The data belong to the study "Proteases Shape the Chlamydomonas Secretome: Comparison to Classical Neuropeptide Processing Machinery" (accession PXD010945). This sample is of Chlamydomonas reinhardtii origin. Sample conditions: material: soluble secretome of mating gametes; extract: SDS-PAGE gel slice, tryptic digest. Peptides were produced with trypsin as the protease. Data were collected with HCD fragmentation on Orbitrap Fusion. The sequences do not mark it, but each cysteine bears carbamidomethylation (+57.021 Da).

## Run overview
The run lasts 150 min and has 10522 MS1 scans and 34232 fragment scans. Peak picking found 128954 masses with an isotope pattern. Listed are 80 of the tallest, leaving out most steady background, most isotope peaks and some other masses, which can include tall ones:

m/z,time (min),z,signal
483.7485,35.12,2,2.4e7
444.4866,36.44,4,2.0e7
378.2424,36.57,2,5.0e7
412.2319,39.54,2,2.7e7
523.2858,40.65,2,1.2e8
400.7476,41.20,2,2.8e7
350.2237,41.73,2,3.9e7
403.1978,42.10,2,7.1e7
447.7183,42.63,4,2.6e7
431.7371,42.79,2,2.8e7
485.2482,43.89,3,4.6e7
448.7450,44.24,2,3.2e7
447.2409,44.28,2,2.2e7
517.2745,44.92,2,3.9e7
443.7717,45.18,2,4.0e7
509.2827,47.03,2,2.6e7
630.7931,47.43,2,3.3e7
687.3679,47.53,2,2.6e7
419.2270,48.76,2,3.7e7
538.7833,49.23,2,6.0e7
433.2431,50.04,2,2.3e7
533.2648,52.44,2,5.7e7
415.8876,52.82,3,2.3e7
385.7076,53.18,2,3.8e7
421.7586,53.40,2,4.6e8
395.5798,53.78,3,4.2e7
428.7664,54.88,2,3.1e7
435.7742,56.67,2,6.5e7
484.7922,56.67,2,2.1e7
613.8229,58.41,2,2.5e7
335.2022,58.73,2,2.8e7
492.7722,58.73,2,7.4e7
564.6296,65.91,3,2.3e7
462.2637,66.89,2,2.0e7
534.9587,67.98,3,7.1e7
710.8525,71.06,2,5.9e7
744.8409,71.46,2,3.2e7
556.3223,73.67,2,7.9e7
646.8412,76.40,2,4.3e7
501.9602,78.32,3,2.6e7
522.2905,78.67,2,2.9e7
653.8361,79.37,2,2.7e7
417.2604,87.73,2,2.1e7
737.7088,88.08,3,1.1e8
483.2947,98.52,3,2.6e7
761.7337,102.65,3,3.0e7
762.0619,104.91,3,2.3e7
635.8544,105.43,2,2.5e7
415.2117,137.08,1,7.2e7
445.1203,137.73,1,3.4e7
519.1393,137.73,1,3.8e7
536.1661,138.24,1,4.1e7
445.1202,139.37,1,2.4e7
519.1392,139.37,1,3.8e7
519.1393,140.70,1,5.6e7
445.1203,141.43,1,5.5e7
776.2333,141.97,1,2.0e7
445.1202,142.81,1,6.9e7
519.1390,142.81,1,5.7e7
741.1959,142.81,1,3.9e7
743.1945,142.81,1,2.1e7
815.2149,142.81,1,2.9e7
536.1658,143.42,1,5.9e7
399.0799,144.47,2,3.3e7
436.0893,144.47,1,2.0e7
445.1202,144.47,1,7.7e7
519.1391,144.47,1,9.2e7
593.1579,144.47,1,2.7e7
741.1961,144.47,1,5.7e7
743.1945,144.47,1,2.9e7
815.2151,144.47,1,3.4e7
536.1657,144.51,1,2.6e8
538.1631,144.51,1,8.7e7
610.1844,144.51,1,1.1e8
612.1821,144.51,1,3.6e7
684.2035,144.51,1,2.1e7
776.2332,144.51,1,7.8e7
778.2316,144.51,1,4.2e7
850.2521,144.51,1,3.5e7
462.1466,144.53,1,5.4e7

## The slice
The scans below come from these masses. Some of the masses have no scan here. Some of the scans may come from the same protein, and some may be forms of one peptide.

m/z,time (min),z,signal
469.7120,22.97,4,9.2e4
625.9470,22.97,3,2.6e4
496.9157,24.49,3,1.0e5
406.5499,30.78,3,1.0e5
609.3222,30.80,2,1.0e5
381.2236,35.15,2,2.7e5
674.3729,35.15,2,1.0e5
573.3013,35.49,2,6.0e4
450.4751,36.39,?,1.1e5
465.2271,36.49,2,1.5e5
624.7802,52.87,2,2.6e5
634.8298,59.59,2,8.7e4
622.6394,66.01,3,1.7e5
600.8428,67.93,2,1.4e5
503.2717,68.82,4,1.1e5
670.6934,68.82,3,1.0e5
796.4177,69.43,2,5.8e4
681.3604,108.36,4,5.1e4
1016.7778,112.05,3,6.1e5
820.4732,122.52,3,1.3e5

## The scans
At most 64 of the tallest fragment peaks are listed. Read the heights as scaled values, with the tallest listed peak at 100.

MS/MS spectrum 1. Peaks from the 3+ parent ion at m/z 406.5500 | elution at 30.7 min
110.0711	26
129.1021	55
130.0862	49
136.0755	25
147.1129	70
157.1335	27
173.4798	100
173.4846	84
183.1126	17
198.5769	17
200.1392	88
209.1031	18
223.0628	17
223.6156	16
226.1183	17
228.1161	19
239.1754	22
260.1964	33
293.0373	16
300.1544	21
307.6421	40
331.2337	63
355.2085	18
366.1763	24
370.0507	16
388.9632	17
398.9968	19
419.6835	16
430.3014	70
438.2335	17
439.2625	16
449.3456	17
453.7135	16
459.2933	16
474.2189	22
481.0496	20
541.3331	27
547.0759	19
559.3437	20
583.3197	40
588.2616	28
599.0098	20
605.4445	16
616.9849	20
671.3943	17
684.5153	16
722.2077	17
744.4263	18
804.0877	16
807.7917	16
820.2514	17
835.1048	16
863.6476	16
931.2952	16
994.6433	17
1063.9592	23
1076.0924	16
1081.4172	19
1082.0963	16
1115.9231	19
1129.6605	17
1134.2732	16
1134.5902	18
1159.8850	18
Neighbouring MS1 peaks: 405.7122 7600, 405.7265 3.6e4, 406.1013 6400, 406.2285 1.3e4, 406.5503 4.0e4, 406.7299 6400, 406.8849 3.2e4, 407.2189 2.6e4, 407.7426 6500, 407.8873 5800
Fragment matches: y1-H2O = 129.1021 | y1-NH3 = 130.0862 | y1 = 147.1129 | b2-H2O = 226.1183 | y2 = 260.1964 | internal AEV = 300.1544 | y3 = 331.2337 | y4 = 430.3014 | b4 = 474.2189 | y5-H2O = 541.3331 | y5 = 559.3437 | b5 = 588.2616 | y7 = 744.4263
Best candidate: DKETNAEVAIK
Match confidence: confident, 99%
Close rivals: none

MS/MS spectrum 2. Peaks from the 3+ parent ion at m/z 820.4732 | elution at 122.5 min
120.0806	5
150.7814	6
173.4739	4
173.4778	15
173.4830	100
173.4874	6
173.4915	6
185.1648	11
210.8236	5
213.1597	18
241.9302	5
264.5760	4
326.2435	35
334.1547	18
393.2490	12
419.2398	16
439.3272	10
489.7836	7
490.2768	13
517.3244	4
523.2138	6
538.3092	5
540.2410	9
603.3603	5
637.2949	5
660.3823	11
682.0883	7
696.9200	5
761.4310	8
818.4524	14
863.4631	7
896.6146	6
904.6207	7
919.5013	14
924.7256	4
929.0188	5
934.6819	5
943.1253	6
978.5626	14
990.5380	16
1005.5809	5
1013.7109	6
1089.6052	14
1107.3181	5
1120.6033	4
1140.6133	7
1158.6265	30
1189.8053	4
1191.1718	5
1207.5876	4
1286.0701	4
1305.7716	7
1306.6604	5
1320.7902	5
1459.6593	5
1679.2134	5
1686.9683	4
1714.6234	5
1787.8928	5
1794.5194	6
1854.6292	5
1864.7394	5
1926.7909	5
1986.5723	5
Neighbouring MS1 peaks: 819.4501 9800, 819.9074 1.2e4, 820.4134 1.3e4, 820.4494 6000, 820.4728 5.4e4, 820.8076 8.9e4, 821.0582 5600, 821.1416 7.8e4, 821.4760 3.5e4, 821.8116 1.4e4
Fragment matches: no ion series assigned
Best candidate: none found

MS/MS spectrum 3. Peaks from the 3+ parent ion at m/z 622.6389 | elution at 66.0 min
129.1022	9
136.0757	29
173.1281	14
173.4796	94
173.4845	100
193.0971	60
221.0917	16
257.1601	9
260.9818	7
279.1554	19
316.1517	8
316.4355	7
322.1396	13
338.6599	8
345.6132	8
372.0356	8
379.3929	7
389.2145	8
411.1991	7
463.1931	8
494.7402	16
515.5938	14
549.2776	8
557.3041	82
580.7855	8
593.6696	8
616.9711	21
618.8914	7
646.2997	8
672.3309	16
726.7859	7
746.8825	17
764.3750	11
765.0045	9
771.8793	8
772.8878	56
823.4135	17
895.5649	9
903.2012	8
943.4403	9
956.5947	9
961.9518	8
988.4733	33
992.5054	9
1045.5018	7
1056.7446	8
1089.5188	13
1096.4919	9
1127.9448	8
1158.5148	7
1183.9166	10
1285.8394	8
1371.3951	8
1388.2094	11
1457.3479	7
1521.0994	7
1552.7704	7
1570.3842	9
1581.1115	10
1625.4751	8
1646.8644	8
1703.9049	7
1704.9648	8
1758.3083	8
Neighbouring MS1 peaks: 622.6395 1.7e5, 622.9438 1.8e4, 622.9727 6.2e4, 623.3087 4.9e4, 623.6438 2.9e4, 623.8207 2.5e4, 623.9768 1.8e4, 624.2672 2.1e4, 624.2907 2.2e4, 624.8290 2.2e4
Fragment matches: y1-H2O = 129.1022 | Y immonium = 136.0757 | a2 = 193.0971 | b2 = 221.0917 | y2-H2O = 257.1601 | y5^2+ = 279.1554 | b3 = 322.1396 | y3 = 389.2145 | internal PANQ = 411.1991 | y13^3+ = 515.5938 | y14^3+ = 549.2776 | y5 = 557.3041 | b11-H2O^2+ = 646.2997 | y6 = 672.3309 | y13-NH3^2+ = 764.3750 | y13^2+ = 772.8878 | y14^2+ = 823.4135
Best candidate: GYTPFREETLDPANQK
Match confidence: probable, 90%
Close rivals: none

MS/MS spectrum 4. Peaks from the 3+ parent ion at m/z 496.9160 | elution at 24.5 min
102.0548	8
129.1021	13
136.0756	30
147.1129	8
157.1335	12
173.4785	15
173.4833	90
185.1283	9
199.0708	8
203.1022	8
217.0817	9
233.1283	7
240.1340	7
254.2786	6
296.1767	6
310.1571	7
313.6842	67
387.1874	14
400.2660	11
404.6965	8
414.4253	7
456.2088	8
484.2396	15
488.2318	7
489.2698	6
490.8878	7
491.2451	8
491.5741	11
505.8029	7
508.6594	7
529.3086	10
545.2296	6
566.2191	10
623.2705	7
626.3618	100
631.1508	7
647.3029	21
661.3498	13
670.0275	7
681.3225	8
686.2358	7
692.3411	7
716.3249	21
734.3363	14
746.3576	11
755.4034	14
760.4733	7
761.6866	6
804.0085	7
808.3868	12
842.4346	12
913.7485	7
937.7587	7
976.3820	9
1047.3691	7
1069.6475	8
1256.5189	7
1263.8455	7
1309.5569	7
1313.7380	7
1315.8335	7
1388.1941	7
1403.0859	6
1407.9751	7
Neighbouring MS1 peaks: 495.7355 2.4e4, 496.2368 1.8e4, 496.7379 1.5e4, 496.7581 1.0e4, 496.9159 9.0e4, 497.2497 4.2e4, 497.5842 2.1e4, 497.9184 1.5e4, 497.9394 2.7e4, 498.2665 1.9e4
Fragment matches: E immonium = 102.0548 | y1-H2O = 129.1021 | Y immonium = 136.0756 | y1 = 147.1129 | internal SE-H2O = 199.0708 | internal SE = 217.0817 | b2-H2O = 240.1340 | y5^2+ = 313.6842 | b3 = 387.1874 | y3 = 400.2660 | b4 = 484.2396 | p-NH3^3+ = 491.2451 | y4 = 529.3086 | y5 = 626.3618 | b5 = 647.3029 | b6-H2O = 716.3249 | b6 = 734.3363 | y6 = 755.4034 | y7 = 842.4346
Best candidate: KEEPYSEPERPK
Match confidence: confident, 99%
Close rivals: none

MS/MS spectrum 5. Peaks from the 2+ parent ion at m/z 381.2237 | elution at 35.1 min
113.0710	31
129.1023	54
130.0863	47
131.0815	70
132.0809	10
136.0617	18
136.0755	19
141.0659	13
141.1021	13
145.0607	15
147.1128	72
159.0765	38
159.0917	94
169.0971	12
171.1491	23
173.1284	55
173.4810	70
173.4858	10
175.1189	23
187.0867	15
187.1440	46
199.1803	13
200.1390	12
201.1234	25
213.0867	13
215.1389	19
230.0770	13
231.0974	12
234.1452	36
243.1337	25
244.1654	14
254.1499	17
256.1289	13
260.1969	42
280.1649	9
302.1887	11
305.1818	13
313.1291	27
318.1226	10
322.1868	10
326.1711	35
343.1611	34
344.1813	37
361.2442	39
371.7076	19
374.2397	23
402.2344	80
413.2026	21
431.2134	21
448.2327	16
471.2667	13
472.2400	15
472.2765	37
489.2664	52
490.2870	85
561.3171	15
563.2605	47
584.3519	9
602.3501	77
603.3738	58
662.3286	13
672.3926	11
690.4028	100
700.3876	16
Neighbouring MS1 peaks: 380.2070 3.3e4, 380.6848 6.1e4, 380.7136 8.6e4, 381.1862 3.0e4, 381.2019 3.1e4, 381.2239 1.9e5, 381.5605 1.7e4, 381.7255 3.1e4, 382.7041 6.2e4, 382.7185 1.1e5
Fragment matches: y1-H2O = 129.1023 | y1-NH3 = 130.0863 | a2 = 131.0815 | b2-H2O = 141.0659 | y1 = 147.1128 | b2 = 159.0765 | a3 = 244.1654 | b3-H2O = 254.1499 | y2 = 260.1969 | y5^2+ = 302.1887 | internal IET-H2O = 326.1711 | internal IET = 344.1813 | y3 = 361.2442 | internal SIET = 431.2134 | y4-H2O = 472.2765 | y4 = 490.2870 | y5 = 603.3738 | y6-H2O = 672.3926 | y6 = 690.4028
Best candidate: ASIETIK
Match confidence: confident, 99%
Close rivals: none

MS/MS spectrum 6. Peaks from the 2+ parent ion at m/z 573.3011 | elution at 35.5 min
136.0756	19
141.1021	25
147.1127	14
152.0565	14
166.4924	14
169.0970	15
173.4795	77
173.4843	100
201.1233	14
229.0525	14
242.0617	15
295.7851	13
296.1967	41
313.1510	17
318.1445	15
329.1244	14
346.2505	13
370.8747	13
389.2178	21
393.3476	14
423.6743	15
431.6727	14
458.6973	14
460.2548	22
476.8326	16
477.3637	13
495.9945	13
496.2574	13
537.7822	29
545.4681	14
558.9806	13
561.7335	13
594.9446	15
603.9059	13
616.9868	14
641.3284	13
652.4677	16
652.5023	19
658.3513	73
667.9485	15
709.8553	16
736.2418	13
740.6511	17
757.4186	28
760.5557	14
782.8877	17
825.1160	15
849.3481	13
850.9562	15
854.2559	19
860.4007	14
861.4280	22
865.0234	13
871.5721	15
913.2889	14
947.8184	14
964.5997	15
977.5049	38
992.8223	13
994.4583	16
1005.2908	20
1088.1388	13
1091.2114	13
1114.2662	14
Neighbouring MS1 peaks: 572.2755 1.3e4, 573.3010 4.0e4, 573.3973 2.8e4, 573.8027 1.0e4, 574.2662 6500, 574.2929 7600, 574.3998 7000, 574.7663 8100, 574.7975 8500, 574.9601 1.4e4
Fragment matches: Y immonium = 136.0756 | a2 = 141.1021 | y1 = 147.1127 | b2 = 169.0970 | internal PNT = 313.1510 | internal PGY = 318.1445 | y10^2+ = 537.7822 | y6-NH3 = 641.3284 | y6 = 658.3513 | y7 = 757.4186 | y9 = 977.5049
Best candidate: APGYVPNTAQK
Match confidence: confident, 99%
Close rivals: none

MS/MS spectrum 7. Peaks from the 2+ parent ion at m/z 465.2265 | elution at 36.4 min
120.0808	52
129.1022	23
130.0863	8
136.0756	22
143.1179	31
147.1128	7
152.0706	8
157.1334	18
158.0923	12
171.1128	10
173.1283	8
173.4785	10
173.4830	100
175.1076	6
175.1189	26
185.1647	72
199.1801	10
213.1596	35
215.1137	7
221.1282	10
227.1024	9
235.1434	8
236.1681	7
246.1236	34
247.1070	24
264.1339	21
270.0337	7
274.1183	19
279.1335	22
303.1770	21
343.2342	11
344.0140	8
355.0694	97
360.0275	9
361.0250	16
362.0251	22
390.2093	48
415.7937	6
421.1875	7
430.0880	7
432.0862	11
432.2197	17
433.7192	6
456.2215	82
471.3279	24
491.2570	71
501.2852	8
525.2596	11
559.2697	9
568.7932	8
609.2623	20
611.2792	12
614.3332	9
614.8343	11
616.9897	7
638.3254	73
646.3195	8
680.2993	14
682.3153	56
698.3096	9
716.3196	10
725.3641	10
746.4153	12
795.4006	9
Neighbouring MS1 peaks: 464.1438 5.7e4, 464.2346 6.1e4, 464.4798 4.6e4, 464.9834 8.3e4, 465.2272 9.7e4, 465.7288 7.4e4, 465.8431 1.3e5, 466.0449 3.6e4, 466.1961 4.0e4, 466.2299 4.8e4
Fragment matches: F immonium = 120.0808 | Y immonium = 136.0756 | y1-NH3 = 158.0923 | y1 = 175.1189 | y2-NH3 = 215.1137 | a2 = 264.1339 | b2-H2O = 274.1183 | y4 = 390.2093 | b3-H2O = 421.1875 | p-H2O^2+ = 456.2215 | y5 = 491.2570 | y6 = 638.3254 | b6-H2O = 680.2993 | b6 = 698.3096
Best candidate: QYFTGTGR
Match confidence: confident, 99%
Close rivals: none

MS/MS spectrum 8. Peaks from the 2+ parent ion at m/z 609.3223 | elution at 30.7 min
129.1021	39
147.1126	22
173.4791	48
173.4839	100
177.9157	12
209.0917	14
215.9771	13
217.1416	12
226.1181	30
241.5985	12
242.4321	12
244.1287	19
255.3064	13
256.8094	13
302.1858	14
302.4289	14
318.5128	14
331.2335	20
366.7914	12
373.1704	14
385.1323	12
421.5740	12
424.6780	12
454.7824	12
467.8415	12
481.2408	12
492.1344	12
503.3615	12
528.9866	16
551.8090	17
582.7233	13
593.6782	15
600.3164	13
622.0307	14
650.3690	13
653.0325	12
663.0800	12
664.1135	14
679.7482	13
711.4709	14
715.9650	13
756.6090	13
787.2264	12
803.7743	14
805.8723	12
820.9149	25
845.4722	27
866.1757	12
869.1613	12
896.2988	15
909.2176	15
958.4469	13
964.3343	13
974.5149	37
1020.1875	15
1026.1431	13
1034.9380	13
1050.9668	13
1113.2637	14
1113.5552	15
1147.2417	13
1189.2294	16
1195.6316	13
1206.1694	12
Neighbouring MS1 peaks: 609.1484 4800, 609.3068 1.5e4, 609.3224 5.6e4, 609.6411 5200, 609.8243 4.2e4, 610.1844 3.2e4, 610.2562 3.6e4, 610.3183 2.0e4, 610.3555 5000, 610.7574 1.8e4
Fragment matches: y1-H2O = 129.1021 | y1 = 147.1126 | b2-H2O = 226.1181 | b2 = 244.1287 | y3 = 331.2335 | b3 = 373.1704 | y10^2+ = 551.8090 | p-H2O^2+ = 600.3164 | y8 = 845.4722 | b9 = 958.4469 | y9 = 974.5149
Best candidate: DKETNAEVAIK
Match confidence: confident, 99%
Close rivals: none

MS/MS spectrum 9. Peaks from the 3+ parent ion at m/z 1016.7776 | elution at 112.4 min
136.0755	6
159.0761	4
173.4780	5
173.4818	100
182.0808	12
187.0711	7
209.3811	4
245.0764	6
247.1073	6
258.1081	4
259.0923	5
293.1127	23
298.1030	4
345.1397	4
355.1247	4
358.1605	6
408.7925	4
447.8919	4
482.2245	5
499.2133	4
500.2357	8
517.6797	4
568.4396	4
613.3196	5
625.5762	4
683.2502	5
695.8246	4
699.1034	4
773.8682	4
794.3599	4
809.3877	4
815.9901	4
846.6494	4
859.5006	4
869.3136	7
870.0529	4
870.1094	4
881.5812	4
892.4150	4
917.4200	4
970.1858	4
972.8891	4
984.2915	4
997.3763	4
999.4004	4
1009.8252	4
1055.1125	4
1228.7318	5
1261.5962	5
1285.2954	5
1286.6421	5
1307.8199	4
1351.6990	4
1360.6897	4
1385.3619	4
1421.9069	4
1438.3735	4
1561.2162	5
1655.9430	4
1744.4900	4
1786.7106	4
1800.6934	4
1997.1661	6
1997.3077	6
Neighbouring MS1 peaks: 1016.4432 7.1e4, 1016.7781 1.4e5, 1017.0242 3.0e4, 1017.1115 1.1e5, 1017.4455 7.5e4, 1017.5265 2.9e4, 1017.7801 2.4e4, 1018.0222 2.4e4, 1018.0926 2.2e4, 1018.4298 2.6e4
Fragment matches: no ion series assigned
Best candidate: unknown

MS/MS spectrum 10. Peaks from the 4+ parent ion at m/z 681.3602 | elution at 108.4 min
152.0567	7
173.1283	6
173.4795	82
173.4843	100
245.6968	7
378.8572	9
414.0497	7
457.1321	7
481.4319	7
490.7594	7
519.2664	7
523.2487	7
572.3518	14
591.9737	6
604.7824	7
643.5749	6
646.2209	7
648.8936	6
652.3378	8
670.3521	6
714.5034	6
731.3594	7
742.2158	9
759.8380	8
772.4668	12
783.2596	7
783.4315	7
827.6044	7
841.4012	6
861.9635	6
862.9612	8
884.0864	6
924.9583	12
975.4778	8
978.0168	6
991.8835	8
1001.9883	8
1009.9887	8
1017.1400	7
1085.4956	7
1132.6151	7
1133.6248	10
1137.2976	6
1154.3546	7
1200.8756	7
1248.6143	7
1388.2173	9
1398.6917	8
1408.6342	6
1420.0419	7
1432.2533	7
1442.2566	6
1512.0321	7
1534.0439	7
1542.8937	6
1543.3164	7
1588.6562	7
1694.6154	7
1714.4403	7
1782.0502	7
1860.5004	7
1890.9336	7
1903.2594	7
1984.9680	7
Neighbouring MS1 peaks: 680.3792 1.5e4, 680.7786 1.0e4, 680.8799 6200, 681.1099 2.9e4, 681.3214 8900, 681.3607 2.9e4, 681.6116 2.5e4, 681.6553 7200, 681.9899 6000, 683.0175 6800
Fragment matches: y5 = 572.3518 | b6-H2O = 652.3378 | b6 = 670.3521 | y7 = 772.4668 | b7 = 783.4315 | y15^2+ = 861.9635 | b16^2+ = 924.9583 | b17^2+ = 975.4778 | b18-H2O^2+ = 1009.9887
Best candidate: STERPVLSEEQIEHNVTSIGNLLR as its M+1 isotope
Match confidence: probable, 90%
Close rivals: none

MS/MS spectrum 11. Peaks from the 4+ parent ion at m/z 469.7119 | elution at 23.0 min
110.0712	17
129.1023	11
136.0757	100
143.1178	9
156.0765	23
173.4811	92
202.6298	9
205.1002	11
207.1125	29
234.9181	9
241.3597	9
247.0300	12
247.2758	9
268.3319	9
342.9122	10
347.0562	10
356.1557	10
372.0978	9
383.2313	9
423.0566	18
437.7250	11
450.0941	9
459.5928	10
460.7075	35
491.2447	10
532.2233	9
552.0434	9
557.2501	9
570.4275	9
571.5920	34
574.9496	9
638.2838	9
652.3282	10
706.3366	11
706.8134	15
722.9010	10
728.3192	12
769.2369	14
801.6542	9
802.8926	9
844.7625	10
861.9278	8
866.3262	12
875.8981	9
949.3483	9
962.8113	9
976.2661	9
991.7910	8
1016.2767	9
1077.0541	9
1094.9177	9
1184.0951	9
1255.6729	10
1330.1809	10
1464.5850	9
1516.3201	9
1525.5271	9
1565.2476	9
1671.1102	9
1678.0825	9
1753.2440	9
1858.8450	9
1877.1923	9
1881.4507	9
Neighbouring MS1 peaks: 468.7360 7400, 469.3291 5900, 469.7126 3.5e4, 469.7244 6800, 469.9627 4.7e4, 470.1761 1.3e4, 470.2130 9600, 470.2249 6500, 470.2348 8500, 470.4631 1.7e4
Fragment matches: H immonium = 110.0712 | Y immonium = 136.0757 | y1 = 156.0765 | y5^3+ = 205.1002 | a2 = 207.1125 | y3 = 356.1557 | y16^3+ = 571.5920 | y12^2+ = 638.2838 | y13^2+ = 706.8134 | y6 = 728.3192
Best candidate: YAQTHAGYNAADKEAEH
Match confidence: probable, 90%
Close rivals: none

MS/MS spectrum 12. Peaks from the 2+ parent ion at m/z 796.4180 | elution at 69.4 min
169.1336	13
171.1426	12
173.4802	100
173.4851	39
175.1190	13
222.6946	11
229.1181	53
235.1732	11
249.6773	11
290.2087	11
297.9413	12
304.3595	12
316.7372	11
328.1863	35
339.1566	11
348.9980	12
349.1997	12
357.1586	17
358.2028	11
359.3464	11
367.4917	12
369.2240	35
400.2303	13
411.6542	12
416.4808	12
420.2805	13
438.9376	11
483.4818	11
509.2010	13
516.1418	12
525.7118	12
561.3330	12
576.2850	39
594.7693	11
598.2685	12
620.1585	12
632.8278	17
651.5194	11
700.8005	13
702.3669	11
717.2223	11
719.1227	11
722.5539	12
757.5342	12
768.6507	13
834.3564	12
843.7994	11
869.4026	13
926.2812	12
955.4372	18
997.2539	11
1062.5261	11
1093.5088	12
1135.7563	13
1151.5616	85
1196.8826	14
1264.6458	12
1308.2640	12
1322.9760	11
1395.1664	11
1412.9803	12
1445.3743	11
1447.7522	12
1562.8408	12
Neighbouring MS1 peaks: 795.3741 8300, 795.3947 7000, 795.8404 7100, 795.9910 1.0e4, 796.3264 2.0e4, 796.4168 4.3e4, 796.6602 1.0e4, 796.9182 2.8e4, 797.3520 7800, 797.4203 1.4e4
Fragment matches: y1 = 175.1190 | b2 = 229.1181 | b3 = 328.1863 | internal PVC = 357.1586 | y3 = 369.2240 | y11^2+ = 576.2850 | y12^2+ = 632.8278 | y9 = 955.4372 | y11 = 1151.5616 | y12 = 1264.6458
Best candidate: VEVLPVCTGPGNPPR
Match confidence: probable, 90%
Close rivals: none

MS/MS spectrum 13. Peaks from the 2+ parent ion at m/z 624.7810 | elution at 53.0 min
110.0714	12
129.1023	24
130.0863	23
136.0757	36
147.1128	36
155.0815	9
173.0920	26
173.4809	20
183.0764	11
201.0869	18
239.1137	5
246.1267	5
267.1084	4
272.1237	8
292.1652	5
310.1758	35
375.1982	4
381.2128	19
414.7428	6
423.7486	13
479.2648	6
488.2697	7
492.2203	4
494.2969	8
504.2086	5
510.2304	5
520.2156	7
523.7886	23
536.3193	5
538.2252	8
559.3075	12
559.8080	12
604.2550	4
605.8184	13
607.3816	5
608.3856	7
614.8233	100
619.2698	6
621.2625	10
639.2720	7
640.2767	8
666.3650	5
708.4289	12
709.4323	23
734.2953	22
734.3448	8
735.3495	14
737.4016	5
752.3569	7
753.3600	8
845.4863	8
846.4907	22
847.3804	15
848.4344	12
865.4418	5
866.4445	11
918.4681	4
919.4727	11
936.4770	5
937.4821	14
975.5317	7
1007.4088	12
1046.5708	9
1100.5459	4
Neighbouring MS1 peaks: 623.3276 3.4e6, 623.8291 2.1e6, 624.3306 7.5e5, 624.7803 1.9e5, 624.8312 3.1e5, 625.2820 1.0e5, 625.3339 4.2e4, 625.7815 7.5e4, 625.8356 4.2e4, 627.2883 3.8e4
Fragment matches: y3 = 375.1982 | y8^2+ = 504.2086 | y5 = 619.2698 | y6 = 734.2953 | y7 = 847.3804 | y8 = 1007.4088
Best candidate: AGLCIDEDEAR
Match confidence: probable, 90%
Close rivals: none
Probably mixed in: EAAEHTLLAYK (2+), giving y1 = 147.1128 | b2 = 201.0869 | b3 = 272.1237 | y2 = 310.1758 | y3 = 381.2128 | y4 = 494.2969 | b5 = 538.2252 | y5 = 607.3816 | b6 = 639.2720 | y6 = 708.4289 | b7 = 752.3569 | y7 = 845.4863 | b8 = 865.4418 | b9 = 936.4770

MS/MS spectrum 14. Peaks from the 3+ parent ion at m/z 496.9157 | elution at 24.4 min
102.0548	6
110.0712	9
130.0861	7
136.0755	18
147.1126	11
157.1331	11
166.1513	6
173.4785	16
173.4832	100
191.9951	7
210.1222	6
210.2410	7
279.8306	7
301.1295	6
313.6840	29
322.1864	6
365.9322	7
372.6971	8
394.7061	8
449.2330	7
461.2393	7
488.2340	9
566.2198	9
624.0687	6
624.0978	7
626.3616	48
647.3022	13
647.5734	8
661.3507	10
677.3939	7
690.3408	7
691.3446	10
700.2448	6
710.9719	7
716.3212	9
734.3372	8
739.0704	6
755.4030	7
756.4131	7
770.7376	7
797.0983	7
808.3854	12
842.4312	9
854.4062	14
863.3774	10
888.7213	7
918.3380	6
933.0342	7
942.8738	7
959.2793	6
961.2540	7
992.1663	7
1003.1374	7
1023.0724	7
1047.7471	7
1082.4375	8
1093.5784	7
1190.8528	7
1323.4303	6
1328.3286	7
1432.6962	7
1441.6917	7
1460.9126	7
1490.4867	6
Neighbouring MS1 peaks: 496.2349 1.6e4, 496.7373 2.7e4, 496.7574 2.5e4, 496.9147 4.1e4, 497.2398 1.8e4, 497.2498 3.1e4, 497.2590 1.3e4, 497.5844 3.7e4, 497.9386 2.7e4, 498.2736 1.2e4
Same precursor as scan 4 and at about the same time. The peaks in common include that scan's b5, b6, y1, y5, y5^2+, y6 and y7.
Fragment matches: E immonium = 102.0548 | y1-NH3 = 130.0861 | Y immonium = 136.0755 | y1 = 147.1126 | y5^2+ = 313.6840 | y5 = 626.3616 | b5 = 647.3022 | b6-H2O = 716.3212 | b6 = 734.3372 | y6 = 755.4030 | y7 = 842.4312 | b7 = 863.3774
Best candidate: KEEPYSEPERPK
Match confidence: probable, 90%
Close rivals: none

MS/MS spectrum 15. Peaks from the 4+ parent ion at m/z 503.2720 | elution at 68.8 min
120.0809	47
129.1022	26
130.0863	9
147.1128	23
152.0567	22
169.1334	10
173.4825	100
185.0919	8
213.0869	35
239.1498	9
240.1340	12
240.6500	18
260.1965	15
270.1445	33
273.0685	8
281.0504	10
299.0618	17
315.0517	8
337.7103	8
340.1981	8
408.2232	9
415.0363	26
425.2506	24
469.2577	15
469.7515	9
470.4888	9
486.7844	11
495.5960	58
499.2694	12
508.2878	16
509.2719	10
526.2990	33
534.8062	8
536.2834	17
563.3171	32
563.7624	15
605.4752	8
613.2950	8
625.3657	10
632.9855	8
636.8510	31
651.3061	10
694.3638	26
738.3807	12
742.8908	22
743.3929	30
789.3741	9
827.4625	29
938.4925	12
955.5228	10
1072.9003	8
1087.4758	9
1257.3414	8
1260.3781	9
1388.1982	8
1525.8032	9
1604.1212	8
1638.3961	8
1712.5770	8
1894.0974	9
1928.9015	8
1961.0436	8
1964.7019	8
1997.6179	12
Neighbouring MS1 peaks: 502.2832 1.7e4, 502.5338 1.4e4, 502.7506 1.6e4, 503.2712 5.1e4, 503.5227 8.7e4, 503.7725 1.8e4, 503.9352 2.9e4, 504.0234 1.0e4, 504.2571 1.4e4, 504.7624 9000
Fragment matches: b2-H2O^2+ = 120.0809 | y1-H2O = 129.1022 | y1-NH3 = 130.0863 | y1 = 147.1128 | internal PD-CO = 185.0919 | internal PD = 213.0869 | b2-H2O = 239.1498 | b2-NH3 = 240.1340 | y2 = 260.1965 | internal PAT = 270.1445 | b4-NH3 = 408.2232 | b4 = 425.2506 | y8-H2O^2+ = 469.2577 | y8-NH3^2+ = 469.7515 | y13^3+ = 495.5960 | b5-H2O = 508.2878 | b5-NH3 = 509.2719 | b5 = 526.2990 | y9^2+ = 534.8062 | y10^2+ = 563.3171 | y5 = 625.3657 | y11^2+ = 636.8510 | y12^2+ = 694.3638 | b7 = 738.3807 | y13^2+ = 742.8908 | y13^2+ isotope = 743.3929 | y7 = 827.4625 | y8-NH3 = 938.4925 | y8 = 955.5228
Best candidate: KQPATPDFGLQTTHEVIK
Match confidence: confident, 99%
Close rivals: none

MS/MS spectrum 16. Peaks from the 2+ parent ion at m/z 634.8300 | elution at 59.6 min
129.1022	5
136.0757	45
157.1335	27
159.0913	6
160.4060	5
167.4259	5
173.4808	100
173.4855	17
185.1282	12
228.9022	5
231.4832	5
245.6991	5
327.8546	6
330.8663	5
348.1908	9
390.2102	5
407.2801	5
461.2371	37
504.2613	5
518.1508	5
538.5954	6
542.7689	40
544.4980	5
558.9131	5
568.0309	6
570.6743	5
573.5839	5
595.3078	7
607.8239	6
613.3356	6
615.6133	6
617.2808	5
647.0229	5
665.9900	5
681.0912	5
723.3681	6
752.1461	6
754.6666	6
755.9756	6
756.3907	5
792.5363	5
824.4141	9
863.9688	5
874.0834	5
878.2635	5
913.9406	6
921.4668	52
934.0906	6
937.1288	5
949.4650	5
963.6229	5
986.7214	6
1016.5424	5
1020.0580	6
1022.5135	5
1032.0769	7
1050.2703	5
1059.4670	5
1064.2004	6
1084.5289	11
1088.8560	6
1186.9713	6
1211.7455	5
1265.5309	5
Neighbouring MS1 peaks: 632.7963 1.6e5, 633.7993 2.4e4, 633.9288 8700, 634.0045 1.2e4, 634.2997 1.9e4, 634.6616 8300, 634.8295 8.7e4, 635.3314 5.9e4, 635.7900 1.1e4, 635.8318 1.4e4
Fragment matches: y1-H2O = 129.1022 | Y immonium = 136.0757 | a2 = 157.1335 | b2 = 185.1282 | b3 = 348.1908 | y8^2+ = 461.2371 | y9^2+ = 542.7689 | y5 = 595.3078 | y6 = 723.3681 | y7 = 824.4141 | y8 = 921.4668 | y9 = 1084.5289
Best candidate: AIYPTQYEGVK
Match confidence: confident, 99%
Close rivals: none

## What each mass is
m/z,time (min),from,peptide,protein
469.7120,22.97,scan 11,YAQTHAGYNAADKEAEH,Uncharacterized protein (A8I1T0)
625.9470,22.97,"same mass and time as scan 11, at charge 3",YAQTHAGYNAADKEAEH,Uncharacterized protein (A8I1T0)
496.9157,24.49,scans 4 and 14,KEEPYSEPERPK,UBX domain-containing protein (A0A2K3E6Y7)
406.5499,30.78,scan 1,DKETNAEVAIK,Uncharacterized protein (A8J8I4)
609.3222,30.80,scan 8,DKETNAEVAIK,Uncharacterized protein (A8J8I4)
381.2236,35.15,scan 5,ASIETIK,Uncharacterized protein (A8J8I4)
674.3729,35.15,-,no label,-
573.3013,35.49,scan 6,APGYVPNTAQK,Tyrosine--tRNA ligase (A8JAY5)
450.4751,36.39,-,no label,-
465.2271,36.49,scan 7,QYFTGTGR,UBX domain-containing protein (A0A2K3E6Y7)
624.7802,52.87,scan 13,AGLCIDEDEAR,Uncharacterized protein (A8J8I4)
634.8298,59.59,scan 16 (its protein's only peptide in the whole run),AIYPTQYEGVK,MIP18 family-like domain-containing protein (A0A2K3E7Q4) (rests on one peptide)
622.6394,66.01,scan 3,GYTPFREETLDPANQK,Uncharacterized protein (A8I1T0)
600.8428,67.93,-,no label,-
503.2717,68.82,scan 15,KQPATPDFGLQTTHEVIK,Uncharacterized protein (A8J8I4)
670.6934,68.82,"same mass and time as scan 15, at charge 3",KQPATPDFGLQTTHEVIK,Uncharacterized protein (A8J8I4)
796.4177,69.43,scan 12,VEVLPVCTGPGNPPR,Uncharacterized protein (A8I1T0)
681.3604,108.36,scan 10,STERPVLSEEQIEHNVTSIGNLLR as its M+1 isotope,Tyrosine--tRNA ligase (A8JAY5)
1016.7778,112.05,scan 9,no label,-
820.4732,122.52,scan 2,no label,-

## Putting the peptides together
- Scans 1, 5, 8, 13 and 15: 4 peptides of Uncharacterized protein (CHLRE_16g657350v5, A8J8I4). These scans cover residues 34-51, 66-76, 147-157 and 316-322 of its 416 residues.
- Scans 3, 11 and 12: 3 peptides of Uncharacterized protein (CHLRE_10g466700v5, A8I1T0). These scans cover residues 72-87, 287-301 and 315-331 of its 331 residues.
- Scans 4, 7 and 14: 2 peptides of UBX domain-containing protein (CHLRE_01g034451v5, A0A2K3E6Y7). These scans cover residues 162-181 of its 297 residues.
- Scans 6 and 10: 2 peptides of Tyrosine--tRNA ligase (CHLRE_13g606050v5, A8JAY5). These scans cover residues 142-165 and 355-365 of its 492 residues.